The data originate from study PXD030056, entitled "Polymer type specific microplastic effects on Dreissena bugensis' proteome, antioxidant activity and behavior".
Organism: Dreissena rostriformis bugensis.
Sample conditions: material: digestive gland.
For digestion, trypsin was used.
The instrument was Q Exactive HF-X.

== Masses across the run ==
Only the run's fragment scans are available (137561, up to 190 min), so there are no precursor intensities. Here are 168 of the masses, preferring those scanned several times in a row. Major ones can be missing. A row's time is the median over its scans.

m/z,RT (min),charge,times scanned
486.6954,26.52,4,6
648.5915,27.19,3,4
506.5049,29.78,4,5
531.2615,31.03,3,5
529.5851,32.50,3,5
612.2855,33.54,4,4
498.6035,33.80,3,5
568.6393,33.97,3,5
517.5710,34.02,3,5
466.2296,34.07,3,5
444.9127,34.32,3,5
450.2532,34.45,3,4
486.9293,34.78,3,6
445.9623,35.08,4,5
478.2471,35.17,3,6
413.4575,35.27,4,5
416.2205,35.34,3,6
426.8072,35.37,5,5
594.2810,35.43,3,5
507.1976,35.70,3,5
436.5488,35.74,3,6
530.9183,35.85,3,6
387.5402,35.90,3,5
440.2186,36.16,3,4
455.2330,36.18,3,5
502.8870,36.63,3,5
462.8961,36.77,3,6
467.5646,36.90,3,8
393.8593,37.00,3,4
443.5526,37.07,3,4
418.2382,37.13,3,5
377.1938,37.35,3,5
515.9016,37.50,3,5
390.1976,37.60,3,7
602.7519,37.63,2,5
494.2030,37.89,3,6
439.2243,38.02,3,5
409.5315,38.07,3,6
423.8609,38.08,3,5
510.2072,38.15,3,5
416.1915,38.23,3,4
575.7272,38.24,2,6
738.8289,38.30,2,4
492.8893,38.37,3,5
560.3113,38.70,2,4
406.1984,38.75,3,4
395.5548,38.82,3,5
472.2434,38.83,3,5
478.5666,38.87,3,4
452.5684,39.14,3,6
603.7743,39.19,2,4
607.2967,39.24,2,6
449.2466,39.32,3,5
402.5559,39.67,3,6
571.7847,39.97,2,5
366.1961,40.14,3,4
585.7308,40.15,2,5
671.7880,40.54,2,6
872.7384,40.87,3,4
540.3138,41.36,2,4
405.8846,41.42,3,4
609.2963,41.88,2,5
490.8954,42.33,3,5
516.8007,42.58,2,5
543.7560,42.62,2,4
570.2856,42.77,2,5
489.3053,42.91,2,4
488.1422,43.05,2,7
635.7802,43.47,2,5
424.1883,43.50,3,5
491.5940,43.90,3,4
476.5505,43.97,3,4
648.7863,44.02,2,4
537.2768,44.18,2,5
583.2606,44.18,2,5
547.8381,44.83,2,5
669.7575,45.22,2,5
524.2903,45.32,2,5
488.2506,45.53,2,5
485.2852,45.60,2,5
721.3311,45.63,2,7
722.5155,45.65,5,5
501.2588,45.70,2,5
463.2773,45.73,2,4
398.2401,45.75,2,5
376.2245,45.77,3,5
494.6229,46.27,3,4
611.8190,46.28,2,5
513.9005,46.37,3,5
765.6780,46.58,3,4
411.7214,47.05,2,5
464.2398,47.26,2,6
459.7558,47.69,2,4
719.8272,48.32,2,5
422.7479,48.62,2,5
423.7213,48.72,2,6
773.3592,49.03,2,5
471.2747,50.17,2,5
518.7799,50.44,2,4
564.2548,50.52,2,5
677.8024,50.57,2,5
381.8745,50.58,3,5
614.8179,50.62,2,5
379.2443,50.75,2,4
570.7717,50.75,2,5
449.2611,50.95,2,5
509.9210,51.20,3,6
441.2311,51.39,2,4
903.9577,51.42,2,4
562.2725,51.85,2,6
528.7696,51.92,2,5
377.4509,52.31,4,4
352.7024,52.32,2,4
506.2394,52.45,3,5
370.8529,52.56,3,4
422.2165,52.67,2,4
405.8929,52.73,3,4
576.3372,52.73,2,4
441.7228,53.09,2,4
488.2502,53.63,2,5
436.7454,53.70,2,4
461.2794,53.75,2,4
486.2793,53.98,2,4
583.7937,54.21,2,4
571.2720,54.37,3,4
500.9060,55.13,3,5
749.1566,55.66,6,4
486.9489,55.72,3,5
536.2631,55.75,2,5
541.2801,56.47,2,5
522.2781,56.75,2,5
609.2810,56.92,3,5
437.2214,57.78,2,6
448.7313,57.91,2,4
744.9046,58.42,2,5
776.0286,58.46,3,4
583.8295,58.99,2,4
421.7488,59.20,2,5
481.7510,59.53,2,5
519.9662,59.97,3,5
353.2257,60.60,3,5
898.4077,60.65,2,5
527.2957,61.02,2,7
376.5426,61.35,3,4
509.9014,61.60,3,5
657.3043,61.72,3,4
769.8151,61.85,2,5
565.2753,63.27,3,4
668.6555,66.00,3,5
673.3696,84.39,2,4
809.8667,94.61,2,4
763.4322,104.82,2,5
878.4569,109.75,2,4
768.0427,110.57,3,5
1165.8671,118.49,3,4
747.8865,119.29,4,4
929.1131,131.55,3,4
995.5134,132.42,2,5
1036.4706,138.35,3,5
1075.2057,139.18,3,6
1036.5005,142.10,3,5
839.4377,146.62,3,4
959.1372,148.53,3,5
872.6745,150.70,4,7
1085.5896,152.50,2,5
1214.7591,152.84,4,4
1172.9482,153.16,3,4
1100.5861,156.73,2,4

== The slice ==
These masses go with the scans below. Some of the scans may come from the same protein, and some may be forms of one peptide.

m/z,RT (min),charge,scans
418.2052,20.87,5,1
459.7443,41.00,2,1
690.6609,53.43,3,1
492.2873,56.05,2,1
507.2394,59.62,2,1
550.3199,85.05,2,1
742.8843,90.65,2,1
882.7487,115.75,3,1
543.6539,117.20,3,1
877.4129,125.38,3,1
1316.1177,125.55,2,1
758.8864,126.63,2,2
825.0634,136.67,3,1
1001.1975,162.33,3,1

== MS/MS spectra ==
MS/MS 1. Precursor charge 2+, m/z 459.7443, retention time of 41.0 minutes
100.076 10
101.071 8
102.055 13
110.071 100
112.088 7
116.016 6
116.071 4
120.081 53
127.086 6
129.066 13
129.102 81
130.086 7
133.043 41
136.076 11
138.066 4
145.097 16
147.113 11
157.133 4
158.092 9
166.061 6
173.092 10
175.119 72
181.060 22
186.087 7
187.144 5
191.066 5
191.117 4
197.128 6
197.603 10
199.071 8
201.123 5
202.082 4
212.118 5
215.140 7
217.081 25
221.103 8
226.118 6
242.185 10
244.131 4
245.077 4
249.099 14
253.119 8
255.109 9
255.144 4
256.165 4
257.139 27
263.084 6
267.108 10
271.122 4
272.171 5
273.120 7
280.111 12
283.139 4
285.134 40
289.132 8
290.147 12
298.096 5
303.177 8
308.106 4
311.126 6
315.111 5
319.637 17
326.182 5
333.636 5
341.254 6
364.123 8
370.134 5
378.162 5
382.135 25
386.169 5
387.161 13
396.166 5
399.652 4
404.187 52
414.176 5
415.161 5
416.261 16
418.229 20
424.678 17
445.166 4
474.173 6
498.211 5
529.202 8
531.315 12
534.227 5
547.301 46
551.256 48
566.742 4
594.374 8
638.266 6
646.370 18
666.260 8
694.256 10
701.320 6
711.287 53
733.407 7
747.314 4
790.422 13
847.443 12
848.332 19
Ion assignments: 175.12 is y1 +R, 303.18 is y2 +Q, 416.26 is y3 +I, 547.30 is y4 +M, 646.37 is y5 +V, 733.41 is y6 +S, 790.42 is y7 +G, 847.44 is y8 +G, 129.07 is b2 +AG, 186.09 is b3 +G, 273.12 is b4 +S, 255.11 is b4-H2O, 101.07 is a2, 158.09 is a3, 112.09 is imm. R-NH3
Proposed sequence: AGGSVMIQR, 0.99
Protein: PPM-type phosphatase domain-containing protein (DPMN_093680, A0A9D4L4B5, Dreissena polymorpha)

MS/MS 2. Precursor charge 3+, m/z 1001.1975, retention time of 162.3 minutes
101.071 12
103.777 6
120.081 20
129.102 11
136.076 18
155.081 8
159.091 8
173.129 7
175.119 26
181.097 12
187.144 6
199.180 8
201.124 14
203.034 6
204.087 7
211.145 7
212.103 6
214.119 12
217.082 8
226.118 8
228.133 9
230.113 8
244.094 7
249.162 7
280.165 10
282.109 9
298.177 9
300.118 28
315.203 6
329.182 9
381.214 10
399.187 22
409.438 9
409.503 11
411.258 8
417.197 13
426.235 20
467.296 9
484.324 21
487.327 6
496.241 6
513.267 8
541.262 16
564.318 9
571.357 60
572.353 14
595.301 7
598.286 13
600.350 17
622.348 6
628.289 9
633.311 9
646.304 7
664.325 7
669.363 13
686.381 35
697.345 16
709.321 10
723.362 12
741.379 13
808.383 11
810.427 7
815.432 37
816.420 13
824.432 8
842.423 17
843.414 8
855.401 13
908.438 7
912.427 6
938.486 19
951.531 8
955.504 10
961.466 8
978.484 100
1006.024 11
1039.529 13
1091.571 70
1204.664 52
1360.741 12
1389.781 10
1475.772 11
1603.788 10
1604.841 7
Ion assignments: 175.12 is y1 +R, 484.32 is y4 +PLV, 571.36 is y5 +S, 686.38 is y6 +D, 815.43 is y7 +E, 978.48 is y8 +Y, 1091.57 is y9 +I, 1204.66 is y10 +I, 1360.74 is y12 +GV, 1475.77 is y13 +D, 217.08 is b2 +DT, 417.20 is b4 +TV, 646.30 is b6 +QT, 467.30 is y4-NH3, 669.36 is y6-NH3, 961.47 is y8-NH3, 1006.02 is y18-H2O(2+), 300.12 is b3-H2O, 399.19 is b4-H2O, 628.29 is b6-H2O, 741.38 is b7-H2O, 842.42 is b8-H2O, 843.41 is b8-NH3, 955.50 is b9-H2O, 173.13 is internal-TV-CO, 201.12 is internal-TV, 211.15 is internal-PL, 212.10 is internal-QT-H2O, 226.12 is internal-QP, 228.13 is internal-VQ, 230.11 is internal-QT, 244.09 is internal-QD, 280.17 is internal-PTV-H2O, 298.18 is internal-PTV, 329.18 is internal-TVQ, 426.24 is internal-QPTV, 541.26 is internal-PTVQD, 598.29 is internal-PTVQDG, 101.07 is imm. Q, 136.08 is imm. Y
Proposed sequence: DTTVQTLTLQPTVQDGVIIYEDSPLVR, 0.99
Protein: ATPase dynein-related AAA domain-containing protein (DPMN_037582, A0A9D4MBL6, Dreissena polymorpha)

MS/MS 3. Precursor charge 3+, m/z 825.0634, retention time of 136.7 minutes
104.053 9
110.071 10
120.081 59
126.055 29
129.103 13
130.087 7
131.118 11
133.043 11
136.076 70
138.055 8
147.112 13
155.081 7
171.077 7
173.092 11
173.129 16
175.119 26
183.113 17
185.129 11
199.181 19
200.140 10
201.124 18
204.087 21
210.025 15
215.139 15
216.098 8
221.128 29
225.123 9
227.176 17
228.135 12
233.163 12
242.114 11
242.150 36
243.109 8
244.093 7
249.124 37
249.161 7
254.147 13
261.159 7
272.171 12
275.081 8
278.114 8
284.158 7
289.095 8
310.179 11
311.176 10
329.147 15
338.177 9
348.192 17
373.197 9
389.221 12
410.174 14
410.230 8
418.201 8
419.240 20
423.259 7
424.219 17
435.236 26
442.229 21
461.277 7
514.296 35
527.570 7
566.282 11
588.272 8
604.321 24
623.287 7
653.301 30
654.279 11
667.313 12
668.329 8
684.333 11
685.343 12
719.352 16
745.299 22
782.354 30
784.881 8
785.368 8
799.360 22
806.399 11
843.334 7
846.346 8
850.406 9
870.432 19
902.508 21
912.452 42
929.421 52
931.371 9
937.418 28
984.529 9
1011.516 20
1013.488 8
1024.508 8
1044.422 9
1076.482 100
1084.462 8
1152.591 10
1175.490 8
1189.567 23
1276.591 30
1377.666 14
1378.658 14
Ion assignments: 147.11 is y1 +K, 310.18 is y2 +Y, 423.26 is y3 +L, 684.33 is y5 +TC[+57.0215], 799.36 is y6 +D, 912.45 is y7 +I, 1011.52 is y8 +V, 937.42 is y15(2+), 242.15 is b2 +LQ, 129.10 is y1-H2O, 130.09 is y1-NH3, 667.31 is y5-NH3, 782.35 is y6-NH3, 225.12 is b2-NH3, 929.42 is b9-H2O, 104.05 is imm. M, 133.04 is imm. C(cam), 136.08 is imm. Y
Proposed sequence: LQITGSMESIC[+57.0215]NQVIDTC[+57.0215]LYK, 0.90
Protein: PPM-type phosphatase domain-containing protein (DPMN_093680, A0A9D4L4B5, Dreissena polymorpha)
Likely co-fragmented peptide: ISATSIFFESMPYR (2+), giving 175.12 is y1, 201.12 is b2, 435.24 is y3, 653.30 is y5, 1076.48 is y8, 1189.57 is y9, 1276.59 is y10

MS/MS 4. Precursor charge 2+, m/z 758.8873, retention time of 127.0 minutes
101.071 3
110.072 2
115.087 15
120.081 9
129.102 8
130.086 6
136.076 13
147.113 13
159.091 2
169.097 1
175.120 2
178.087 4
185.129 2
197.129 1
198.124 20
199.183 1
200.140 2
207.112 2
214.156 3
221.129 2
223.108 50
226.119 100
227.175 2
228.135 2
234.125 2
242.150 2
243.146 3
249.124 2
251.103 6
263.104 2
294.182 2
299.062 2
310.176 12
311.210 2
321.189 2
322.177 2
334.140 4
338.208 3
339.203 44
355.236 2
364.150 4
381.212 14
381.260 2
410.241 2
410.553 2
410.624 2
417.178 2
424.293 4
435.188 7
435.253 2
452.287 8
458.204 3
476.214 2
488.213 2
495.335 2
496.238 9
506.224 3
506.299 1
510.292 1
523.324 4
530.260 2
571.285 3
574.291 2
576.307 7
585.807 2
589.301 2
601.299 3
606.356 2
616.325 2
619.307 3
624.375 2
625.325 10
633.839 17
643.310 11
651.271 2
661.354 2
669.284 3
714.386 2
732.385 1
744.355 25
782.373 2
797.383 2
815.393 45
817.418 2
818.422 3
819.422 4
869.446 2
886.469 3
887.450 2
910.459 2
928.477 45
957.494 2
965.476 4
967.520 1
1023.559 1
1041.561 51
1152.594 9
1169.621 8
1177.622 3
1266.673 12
Ion assignments: no assignments
Proposed sequence: unidentified

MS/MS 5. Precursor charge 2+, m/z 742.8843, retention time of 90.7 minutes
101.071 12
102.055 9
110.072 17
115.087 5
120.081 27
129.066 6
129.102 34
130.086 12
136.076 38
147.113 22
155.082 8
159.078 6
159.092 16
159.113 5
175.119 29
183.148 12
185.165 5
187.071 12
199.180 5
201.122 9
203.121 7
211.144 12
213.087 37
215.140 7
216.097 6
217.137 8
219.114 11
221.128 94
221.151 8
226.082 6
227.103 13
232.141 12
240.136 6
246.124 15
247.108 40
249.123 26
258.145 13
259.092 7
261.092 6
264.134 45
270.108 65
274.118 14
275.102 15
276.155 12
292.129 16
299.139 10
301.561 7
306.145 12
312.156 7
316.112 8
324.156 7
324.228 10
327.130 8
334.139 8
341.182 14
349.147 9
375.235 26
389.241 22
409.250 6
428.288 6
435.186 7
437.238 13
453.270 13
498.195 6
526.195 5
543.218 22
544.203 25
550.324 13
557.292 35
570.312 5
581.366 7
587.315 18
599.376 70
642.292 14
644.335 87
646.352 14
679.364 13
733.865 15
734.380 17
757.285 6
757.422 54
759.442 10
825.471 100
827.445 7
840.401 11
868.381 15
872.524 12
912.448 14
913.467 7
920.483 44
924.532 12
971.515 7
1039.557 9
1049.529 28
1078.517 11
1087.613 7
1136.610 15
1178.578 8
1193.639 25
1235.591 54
Ion assignments: 147.11 is y1 +K, 276.16 is y2 +E, 389.24 is y3 +L, 599.38 is y5 +PI, 825.47 is y7 +PE, 924.53 is y8 +V, 1039.56 is y9 +D, 1136.61 is y10 +P, 1193.64 is y11 +G, 292.13 is b2 +QY, 349.15 is b3 +G, 129.10 is y1-H2O, 130.09 is y1-NH3, 258.15 is y2-H2O, 581.37 is y5-H2O, 274.12 is b2-H2O, 275.10 is b2-NH3, 543.22 is b5-H2O, 544.20 is b5-NH3, 642.29 is b6-H2O, 868.38 is b8-H2O, 1078.52 is b10-H2O, 101.07 is a1, 264.13 is a2, 734.38 is precursor-NH3(2+), 270.11 is internal-GPD, 306.15 is internal-PEP-H2O, 312.16 is internal-PDV, 324.16 is internal-PEP, 324.23 is internal-PIL, 437.24 is internal-PEPI, 453.27 is internal-EPIL, 550.32 is internal-PEPIL, 679.36 is internal-PEPILE, 102.06 is imm. E, 136.08 is imm. Y
Proposed sequence: QYGPDVPEPILEK, 0.99
Protein: ATPase dynein-related AAA domain-containing protein (DPMN_037582, A0A9D4MBL6, Dreissena polymorpha)

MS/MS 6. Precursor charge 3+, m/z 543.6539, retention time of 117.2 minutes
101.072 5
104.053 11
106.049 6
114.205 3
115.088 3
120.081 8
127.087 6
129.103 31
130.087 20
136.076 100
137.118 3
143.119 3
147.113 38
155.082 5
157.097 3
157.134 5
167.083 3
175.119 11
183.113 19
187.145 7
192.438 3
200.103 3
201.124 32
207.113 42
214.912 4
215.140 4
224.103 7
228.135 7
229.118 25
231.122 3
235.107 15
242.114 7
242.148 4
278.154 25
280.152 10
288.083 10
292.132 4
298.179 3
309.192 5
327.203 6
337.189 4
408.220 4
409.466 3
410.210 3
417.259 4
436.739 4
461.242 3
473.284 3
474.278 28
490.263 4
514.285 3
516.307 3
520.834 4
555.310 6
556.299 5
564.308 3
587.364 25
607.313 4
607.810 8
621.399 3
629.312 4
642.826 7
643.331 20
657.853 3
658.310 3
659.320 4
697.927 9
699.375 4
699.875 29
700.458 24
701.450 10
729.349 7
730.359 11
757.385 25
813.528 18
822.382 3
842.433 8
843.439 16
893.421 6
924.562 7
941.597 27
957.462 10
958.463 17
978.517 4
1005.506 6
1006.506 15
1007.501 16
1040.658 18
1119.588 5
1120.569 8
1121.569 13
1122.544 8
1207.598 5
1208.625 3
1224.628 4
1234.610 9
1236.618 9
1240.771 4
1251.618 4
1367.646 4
Ion assignments: 175.12 is y1 +R, 417.26 is y3 +NK, 474.28 is y4 +G, 587.36 is y5 +I, 700.46 is y6 +L, 813.53 is y7 +I, 941.60 is y8 +Q, 1040.66 is y9 +V, 520.83 is y9(2+), 1240.77 is y11 +SI, 697.93 is y13(2+) +GP, 235.11 is b2 +YA, 292.13 is b3 +G, 924.56 is y8-NH3, 207.11 is a2, 224.10 is internal-GPS-H2O, 242.11 is internal-GPS, 298.18 is internal-PSI, 101.07 is imm. Q, 136.08 is imm. Y
Proposed sequence: YAGPSIVQILIGNKR, 0.99
Protein: Ras-related protein Rab-43 (DPMN_016624, A0A9D4ND89, Dreissena polymorpha)

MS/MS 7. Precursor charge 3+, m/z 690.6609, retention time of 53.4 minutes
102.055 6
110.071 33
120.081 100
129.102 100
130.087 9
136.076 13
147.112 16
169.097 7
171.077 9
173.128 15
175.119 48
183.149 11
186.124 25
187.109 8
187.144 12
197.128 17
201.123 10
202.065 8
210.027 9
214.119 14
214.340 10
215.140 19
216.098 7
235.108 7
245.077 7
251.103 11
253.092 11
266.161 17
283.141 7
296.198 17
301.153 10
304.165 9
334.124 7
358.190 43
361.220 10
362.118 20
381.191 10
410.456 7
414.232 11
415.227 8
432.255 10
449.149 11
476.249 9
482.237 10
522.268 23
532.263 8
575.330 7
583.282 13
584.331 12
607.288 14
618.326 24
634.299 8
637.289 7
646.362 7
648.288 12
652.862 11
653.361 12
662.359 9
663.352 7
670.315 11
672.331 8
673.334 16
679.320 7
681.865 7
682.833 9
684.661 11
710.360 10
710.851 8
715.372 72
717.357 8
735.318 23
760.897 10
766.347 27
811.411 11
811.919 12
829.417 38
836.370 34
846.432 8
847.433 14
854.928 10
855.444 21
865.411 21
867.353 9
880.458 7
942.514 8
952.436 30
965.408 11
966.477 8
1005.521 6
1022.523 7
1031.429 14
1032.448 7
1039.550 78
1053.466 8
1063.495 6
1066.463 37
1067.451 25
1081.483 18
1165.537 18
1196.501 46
Ion assignments: 175.12 is y1 +R, 304.17 is y2 +E, 432.26 is y3 +K, 618.33 is y5 +GE, 715.37 is y6 +P, 358.19 is y6(2+), 829.42 is y7 +N, 942.51 is y8 +I, 1039.55 is y9 +P, 584.33 is y10(2+) +K, 652.86 is y11(2+) +H, 710.36 is y12(2+) +D, 760.90 is y13(2+) +T, 811.41 is y14(2+) +T, 854.93 is y15(2+) +S, 362.12 is b3 +C[+39.9949]AF, 449.15 is b4 +S, 1031.43 is b9, 415.23 is y3-NH3, 301.15 is y5-NH3(2+), 1022.52 is y9-NH3, 575.33 is y10-H2O(2+), 846.43 is y15-NH3(2+), 334.12 is a3, 684.66 is precursor-H2O(3+), 381.19 is internal-DHK, 482.24 is internal-TDHK, 102.06 is imm. E, 110.07 is imm. H, 120.08 is imm. F, 653.36 is y11(2+) isotope, 811.92 is y14(2+) isotope
Proposed sequence: C[+39.9949]AFSTTDHKPINPGEKER, 0.70
Protein: PPM-type phosphatase domain-containing protein (DPMN_093680, A0A9D4L4B5, Dreissena polymorpha), if the peptide is right

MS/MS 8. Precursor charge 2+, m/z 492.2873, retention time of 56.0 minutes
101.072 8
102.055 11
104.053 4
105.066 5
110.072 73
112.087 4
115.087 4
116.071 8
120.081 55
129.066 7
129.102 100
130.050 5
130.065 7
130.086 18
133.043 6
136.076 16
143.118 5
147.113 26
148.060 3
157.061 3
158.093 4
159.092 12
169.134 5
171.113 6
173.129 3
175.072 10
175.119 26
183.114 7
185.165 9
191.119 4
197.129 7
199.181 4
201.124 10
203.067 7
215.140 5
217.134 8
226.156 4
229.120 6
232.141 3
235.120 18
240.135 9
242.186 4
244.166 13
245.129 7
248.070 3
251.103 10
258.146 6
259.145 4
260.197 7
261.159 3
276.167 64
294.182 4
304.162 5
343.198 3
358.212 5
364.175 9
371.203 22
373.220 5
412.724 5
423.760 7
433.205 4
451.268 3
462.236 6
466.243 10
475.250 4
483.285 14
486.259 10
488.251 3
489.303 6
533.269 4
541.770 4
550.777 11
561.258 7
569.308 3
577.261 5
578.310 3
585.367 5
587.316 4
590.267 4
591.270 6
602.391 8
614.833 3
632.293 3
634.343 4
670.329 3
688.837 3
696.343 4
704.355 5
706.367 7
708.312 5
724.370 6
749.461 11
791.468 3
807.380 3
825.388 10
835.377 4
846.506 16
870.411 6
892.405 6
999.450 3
Ion assignments: 147.11 is y1 +K, 260.20 is y2 +L, 489.30 is y4 +TQ, 602.39 is y5 +L, 749.46 is y6 +F, 846.51 is y7 +P, 423.76 is y7(2+), 235.12 is b2 +HP, 724.37 is b6, 129.10 is y1-H2O, 130.09 is y1-NH3, 242.19 is y2-H2O, 585.37 is y5-NH3, 364.18 is b3-H2O, 578.31 is b5-H2O, 706.37 is b6-H2O, 483.29 is precursor-H2O(2+), 343.20 is internal-LTQ, 358.21 is internal-PFL, 587.32 is internal-PFLTQ, 101.07 is imm. Q, 110.07 is imm. H, 120.08 is imm. F
Proposed sequence: HPFLTQLK, 0.90
Protein: non-specific serine/threonine protein kinase (DPMN_097458, A0A9D4LBT6, Dreissena polymorpha)

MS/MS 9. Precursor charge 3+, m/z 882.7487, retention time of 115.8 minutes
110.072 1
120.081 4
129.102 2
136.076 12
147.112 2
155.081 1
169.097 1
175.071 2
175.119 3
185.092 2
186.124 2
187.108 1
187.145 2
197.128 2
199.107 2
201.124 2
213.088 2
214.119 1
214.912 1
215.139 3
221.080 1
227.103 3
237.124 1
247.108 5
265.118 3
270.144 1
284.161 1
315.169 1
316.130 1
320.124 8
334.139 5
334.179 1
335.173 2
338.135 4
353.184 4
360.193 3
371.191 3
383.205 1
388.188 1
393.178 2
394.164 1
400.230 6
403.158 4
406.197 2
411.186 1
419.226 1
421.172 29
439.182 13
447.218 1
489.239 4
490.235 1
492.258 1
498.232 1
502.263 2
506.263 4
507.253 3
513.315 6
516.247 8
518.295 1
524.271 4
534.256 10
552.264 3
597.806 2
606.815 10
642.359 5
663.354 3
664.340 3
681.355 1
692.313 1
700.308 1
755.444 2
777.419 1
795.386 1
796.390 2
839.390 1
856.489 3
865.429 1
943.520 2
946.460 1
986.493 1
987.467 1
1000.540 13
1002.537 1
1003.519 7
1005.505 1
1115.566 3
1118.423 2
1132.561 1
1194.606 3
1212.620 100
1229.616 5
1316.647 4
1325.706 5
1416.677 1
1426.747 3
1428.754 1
Ion assignments: 175.12 is y1 +R, 664.34 is y5, 777.42 is y6 +I, 1003.52 is y8 +PE, 502.26 is y8(2+), 1132.56 is y9 +E, 1229.62 is y10 +P, 1316.65 is y11 +S, 214.12 is b2 +NV, 1118.42 is b10, 986.49 is y8-NH3, 186.12 is a2, 315.17 is a3, 120.08 is imm. F
Proposed sequence: NVEGM[+15.9949]GPC[+57.0215]EQLVSPEPEIFVQDR, 0.90
Protein: PPM-type phosphatase domain-containing protein (DPMN_093680, A0A9D4L4B5, Dreissena polymorpha)

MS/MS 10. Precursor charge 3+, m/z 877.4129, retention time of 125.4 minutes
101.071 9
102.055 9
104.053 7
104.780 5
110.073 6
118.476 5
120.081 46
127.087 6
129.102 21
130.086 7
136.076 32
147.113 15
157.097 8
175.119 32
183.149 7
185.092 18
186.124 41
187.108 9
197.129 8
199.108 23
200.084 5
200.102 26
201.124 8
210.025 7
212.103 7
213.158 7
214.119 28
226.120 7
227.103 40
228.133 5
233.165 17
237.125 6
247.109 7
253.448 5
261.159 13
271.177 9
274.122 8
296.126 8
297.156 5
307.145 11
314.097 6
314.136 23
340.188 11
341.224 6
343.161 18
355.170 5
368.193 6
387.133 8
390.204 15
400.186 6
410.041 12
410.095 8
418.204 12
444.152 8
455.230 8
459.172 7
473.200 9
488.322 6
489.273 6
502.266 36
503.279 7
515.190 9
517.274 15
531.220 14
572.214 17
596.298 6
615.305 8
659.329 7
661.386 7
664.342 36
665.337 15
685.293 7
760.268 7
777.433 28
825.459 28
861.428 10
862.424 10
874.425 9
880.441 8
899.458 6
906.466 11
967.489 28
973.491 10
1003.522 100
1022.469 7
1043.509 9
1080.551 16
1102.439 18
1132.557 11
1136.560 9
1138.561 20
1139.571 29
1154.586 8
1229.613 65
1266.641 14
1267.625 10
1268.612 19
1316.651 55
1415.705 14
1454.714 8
Relative to scan 9, this peptide measures about 16.01 Da lighter. Shared peaks include scan 9's y1, y5, y6, y8, y8(2+), y9, y10 and y11. Shifted by that mass: that scan's b10 to 1102.44.
Ion assignments: 175.12 is y1 +R, 418.20 is y3 +QD, 517.27 is y4 +V, 664.34 is y5 +F, 777.43 is y6 +I, 906.47 is y7 +E, 1003.52 is y8 +P, 502.27 is y8(2+), 1132.56 is y9 +E, 1229.61 is y10 +P, 615.31 is y10(2+), 1316.65 is y11 +S, 1415.71 is y12 +V, 214.12 is b2 +NV, 343.16 is b3 +E, 400.19 is b4 +G, 531.22 is b5 +M, 685.29 is b7 +GP, 1102.44 is b10 +C[+57.0215]EQ, 186.12 is a2, 157.10 is internal-SP-CO, 185.09 is internal-SP, 187.11 is internal-VS, 199.11 is internal-PE-CO, 213.16 is internal-LV, 227.10 is internal-PE, 228.13 is internal-VQ, 233.17 is internal-IF-CO, 261.16 is internal-IF, 296.13 is internal-SPE-H2O, 314.14 is internal-SPE, 340.19 is internal-PEI, 387.13 is internal-PC[+57.0215]E, 390.20 is internal-EIF, 444.15 is internal-GPC[+57.0215]E, 489.27 is internal-EIFV, 515.19 is internal-PC[+57.0215]EQ, 101.07 is imm. Q, 102.06 is imm. E, 104.05 is imm. M, 120.08 is imm. F
Proposed sequence: NVEGMGPC[+57.0215]EQLVSPEPEIFVQDR, 0.99
Protein: PPM-type phosphatase domain-containing protein (DPMN_093680, A0A9D4L4B5, Dreissena polymorpha)

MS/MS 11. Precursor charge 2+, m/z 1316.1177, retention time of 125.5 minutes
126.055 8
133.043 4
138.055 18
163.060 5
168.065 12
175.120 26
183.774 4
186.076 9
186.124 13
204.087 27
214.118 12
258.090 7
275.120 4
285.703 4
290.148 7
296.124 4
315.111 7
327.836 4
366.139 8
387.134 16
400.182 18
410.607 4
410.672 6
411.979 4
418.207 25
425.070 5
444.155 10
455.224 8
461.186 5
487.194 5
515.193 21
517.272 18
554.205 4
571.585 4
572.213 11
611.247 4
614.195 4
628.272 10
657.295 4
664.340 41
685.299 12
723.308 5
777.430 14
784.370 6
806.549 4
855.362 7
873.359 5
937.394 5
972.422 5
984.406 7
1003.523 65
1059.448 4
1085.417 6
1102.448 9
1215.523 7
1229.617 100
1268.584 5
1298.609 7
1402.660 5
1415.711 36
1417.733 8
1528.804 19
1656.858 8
Ion assignments: 175.12 is y1 +R, 290.15 is y2 +D, 418.21 is y3 +Q, 517.27 is y4 +V, 664.34 is y5 +F, 777.43 is y6 +I, 1003.52 is y8 +PE, 1229.62 is y10 +PE, 1415.71 is y12 +VS, 1528.80 is y13 +L, 1656.86 is y14 +Q, 214.12 is b2 +NV, 400.18 is b4 +EG, 685.30 is b7 +MGP, 1102.45 is b10 +C[+57.0215]EQ, 1215.52 is b11 +L, 1085.42 is b10-NH3, 186.12 is a2, 258.09 is internal-PC[+57.0215], 315.11 is internal-GPC[+57.0215], 387.13 is internal-PC[+57.0215]E, 444.16 is internal-GPC[+57.0215]E, 515.19 is internal-PC[+57.0215]EQ, 133.04 is imm. C(cam)
Proposed sequence: NVEGMGPC[+57.0215]EQLVSPEPEIFVQDR with an M+1 precursor, 0.99
Protein: PPM-type phosphatase domain-containing protein (DPMN_093680, A0A9D4L4B5, Dreissena polymorpha)

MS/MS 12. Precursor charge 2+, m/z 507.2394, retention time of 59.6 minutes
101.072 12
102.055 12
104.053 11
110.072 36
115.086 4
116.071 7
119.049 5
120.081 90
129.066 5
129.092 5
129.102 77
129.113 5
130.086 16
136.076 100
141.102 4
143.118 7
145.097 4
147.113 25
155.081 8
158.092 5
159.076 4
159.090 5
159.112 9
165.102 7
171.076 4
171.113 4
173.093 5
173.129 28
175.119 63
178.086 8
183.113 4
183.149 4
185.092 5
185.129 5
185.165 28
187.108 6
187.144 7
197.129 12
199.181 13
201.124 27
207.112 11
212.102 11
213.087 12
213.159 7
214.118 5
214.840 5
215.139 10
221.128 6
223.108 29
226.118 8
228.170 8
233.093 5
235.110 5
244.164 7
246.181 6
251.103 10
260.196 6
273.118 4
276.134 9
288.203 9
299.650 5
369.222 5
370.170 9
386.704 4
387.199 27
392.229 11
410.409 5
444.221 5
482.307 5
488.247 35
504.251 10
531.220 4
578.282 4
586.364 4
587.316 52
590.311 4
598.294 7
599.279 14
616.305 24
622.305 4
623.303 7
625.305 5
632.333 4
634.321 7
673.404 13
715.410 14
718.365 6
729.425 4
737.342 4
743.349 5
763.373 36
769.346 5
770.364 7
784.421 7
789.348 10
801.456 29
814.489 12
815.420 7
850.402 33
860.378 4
Ion assignments: 175.12 is y1 +R, 387.20 is y3 +PD, 488.25 is y4 +T, 616.31 is y5 +Q, 763.37 is y6 +F, 850.40 is y7 +S, 251.10 is b2 +YS, 158.09 is y1-NH3, 273.12 is y2-NH3, 598.29 is y5-H2O, 599.28 is y5-NH3, 299.65 is y5-H2O(2+), 233.09 is b2-H2O, 223.11 is a2, 101.07 is imm. Q, 120.08 is imm. F, 129.11 is imm. R, 136.08 is imm. Y
Proposed sequence: YSFQTPDR, 0.99
Protein: non-specific serine/threonine protein kinase (DPMN_097458, A0A9D4LBT6, Dreissena polymorpha)

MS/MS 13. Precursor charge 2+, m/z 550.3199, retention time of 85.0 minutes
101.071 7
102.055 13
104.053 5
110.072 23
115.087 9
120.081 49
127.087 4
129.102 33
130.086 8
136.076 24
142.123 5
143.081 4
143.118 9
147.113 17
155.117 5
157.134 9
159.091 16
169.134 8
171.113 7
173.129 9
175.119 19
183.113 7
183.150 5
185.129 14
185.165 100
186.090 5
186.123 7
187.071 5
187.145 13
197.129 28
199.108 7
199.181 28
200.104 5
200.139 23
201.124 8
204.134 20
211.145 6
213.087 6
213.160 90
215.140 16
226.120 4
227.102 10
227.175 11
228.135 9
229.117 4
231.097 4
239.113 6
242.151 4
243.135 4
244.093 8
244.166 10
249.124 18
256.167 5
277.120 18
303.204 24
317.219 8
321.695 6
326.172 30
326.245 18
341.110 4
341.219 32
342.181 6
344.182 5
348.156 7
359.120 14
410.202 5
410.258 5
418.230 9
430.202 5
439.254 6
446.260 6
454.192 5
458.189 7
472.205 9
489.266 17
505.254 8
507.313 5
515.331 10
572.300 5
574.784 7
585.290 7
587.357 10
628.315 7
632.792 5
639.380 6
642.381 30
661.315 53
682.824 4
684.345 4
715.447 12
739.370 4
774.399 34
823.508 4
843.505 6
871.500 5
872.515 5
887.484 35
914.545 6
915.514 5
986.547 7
Ion assignments: 147.11 is y1 +K, 204.13 is y2 +G, 303.20 is y3 +V, 418.23 is y4 +D, 489.27 is y5 +A, 661.32 is y7 +GD, 774.40 is y8 +I, 887.48 is y9 +L, 986.55 is y10 +V, 213.16 is b2 +IV, 326.25 is b3 +L, 129.10 is y1-H2O, 130.09 is y1-NH3, 186.12 is y2-H2O, 185.17 is a2, 244.09 is internal-GDA, 359.12 is internal-GDAD
Proposed sequence: IVLIGDADVGK, 0.99
Protein: Ras-related protein Rab-43 (DPMN_016624, A0A9D4ND89, Dreissena polymorpha)
Likely co-fragmented peptide: LTEIPVEIGK (2+), giving 215.14 is b2, 317.22 is y3, 344.18 is b3, 446.26 is y4, 642.38 is y6

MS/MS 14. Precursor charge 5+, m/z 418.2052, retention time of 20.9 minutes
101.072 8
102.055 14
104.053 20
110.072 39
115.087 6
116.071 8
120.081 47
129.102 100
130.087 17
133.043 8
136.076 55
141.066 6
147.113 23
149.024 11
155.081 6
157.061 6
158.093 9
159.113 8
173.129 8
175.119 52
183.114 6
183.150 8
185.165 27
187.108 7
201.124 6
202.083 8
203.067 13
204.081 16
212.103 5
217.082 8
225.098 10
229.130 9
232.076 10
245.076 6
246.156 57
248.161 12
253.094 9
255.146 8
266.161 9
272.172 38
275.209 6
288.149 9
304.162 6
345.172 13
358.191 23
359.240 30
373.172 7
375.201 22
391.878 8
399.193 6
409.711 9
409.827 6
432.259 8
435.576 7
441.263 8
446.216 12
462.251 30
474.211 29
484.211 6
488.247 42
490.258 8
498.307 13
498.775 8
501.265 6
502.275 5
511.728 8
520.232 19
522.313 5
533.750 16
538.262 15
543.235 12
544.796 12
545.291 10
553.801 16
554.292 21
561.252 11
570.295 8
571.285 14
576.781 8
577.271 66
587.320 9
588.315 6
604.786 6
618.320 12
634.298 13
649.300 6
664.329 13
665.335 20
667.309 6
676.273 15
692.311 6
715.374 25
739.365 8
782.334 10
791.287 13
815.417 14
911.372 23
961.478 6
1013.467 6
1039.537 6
Ion assignments: 175.12 is y1 +R, 304.16 is y2 +E, 432.26 is y3 +K, 618.32 is y5 +GE, 715.37 is y6 +P, 358.19 is y6(2+), 435.58 is y11(3+), 570.30 is y15(3+), 232.08 is b2 +C[+57.0215]A, 158.09 is y1-NH3, 133.04 is a1, 204.08 is a2, 102.06 is imm. E, 110.07 is imm. H, 120.08 is imm. F
Proposed sequence: C[+57.0215]AFSTTDHKPINPGEKER, 0.99
Protein: PPM-type phosphatase domain-containing protein (DPMN_093680, A0A9D4L4B5, Dreissena polymorpha)

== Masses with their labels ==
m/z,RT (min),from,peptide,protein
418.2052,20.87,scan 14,C[+57.0215]AFSTTDHKPINPGEKER,PPM-type phosphatase domain-containing protein (A0A9D4L4B5)
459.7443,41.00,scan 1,AGGSVMIQR,PPM-type phosphatase domain-containing protein (A0A9D4L4B5)
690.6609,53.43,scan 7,C[+39.9949]AFSTTDHKPINPGEKER (uncertain),"PPM-type phosphatase domain-containing protein (A0A9D4L4B5), if the peptide is right"
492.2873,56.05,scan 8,HPFLTQLK,non-specific serine/threonine protein kinase (A0A9D4LBT6)
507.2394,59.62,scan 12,YSFQTPDR,non-specific serine/threonine protein kinase (A0A9D4LBT6)
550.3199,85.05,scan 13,IVLIGDADVGK,Ras-related protein Rab-43 (A0A9D4ND89)
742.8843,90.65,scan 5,QYGPDVPEPILEK,ATPase dynein-related AAA domain-containing protein (A0A9D4MBL6)
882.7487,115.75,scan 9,NVEGM[+15.9949]GPC[+57.0215]EQLVSPEPEIFVQDR,PPM-type phosphatase domain-containing protein (A0A9D4L4B5)
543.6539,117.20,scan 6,YAGPSIVQILIGNKR,Ras-related protein Rab-43 (A0A9D4ND89)
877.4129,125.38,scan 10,NVEGMGPC[+57.0215]EQLVSPEPEIFVQDR,PPM-type phosphatase domain-containing protein (A0A9D4L4B5)
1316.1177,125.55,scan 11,NVEGMGPC[+57.0215]EQLVSPEPEIFVQDR with an M+1 precursor,PPM-type phosphatase domain-containing protein (A0A9D4L4B5)
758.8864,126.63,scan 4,unassigned,-
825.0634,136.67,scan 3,LQITGSMESIC[+57.0215]NQVIDTC[+57.0215]LYK,PPM-type phosphatase domain-containing protein (A0A9D4L4B5)
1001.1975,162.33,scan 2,DTTVQTLTLQPTVQDGVIIYEDSPLVR,ATPase dynein-related AAA domain-containing protein (A0A9D4MBL6)

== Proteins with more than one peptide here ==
- Scans 1, 3, 9, 10, 11 and 14: 4 peptides of PPM-type phosphatase domain-containing protein (DPMN_093680, A0A9D4L4B5, Dreissena polymorpha). These scans cover residues 162-179, 183-191, 209-231 and 262-282 of its 394 residues. Scan 7 may belong here too.
- Scans 2 and 5: 2 peptides of ATPase dynein-related AAA domain-containing protein (DPMN_037582, A0A9D4MBL6, Dreissena polymorpha). These scans cover residues 47-73 and 179-191 of its 696 residues.
- Scans 6 and 13: 2 peptides of Ras-related protein Rab-43 (DPMN_016624, A0A9D4ND89, Dreissena polymorpha). These scans cover residues 19-29 and 117-131 of its 213 residues.
- Scans 8 and 12: 2 peptides of non-specific serine/threonine protein kinase (DPMN_097458, A0A9D4LBT6, Dreissena polymorpha). These scans cover residues 194-209 of its 486 residues.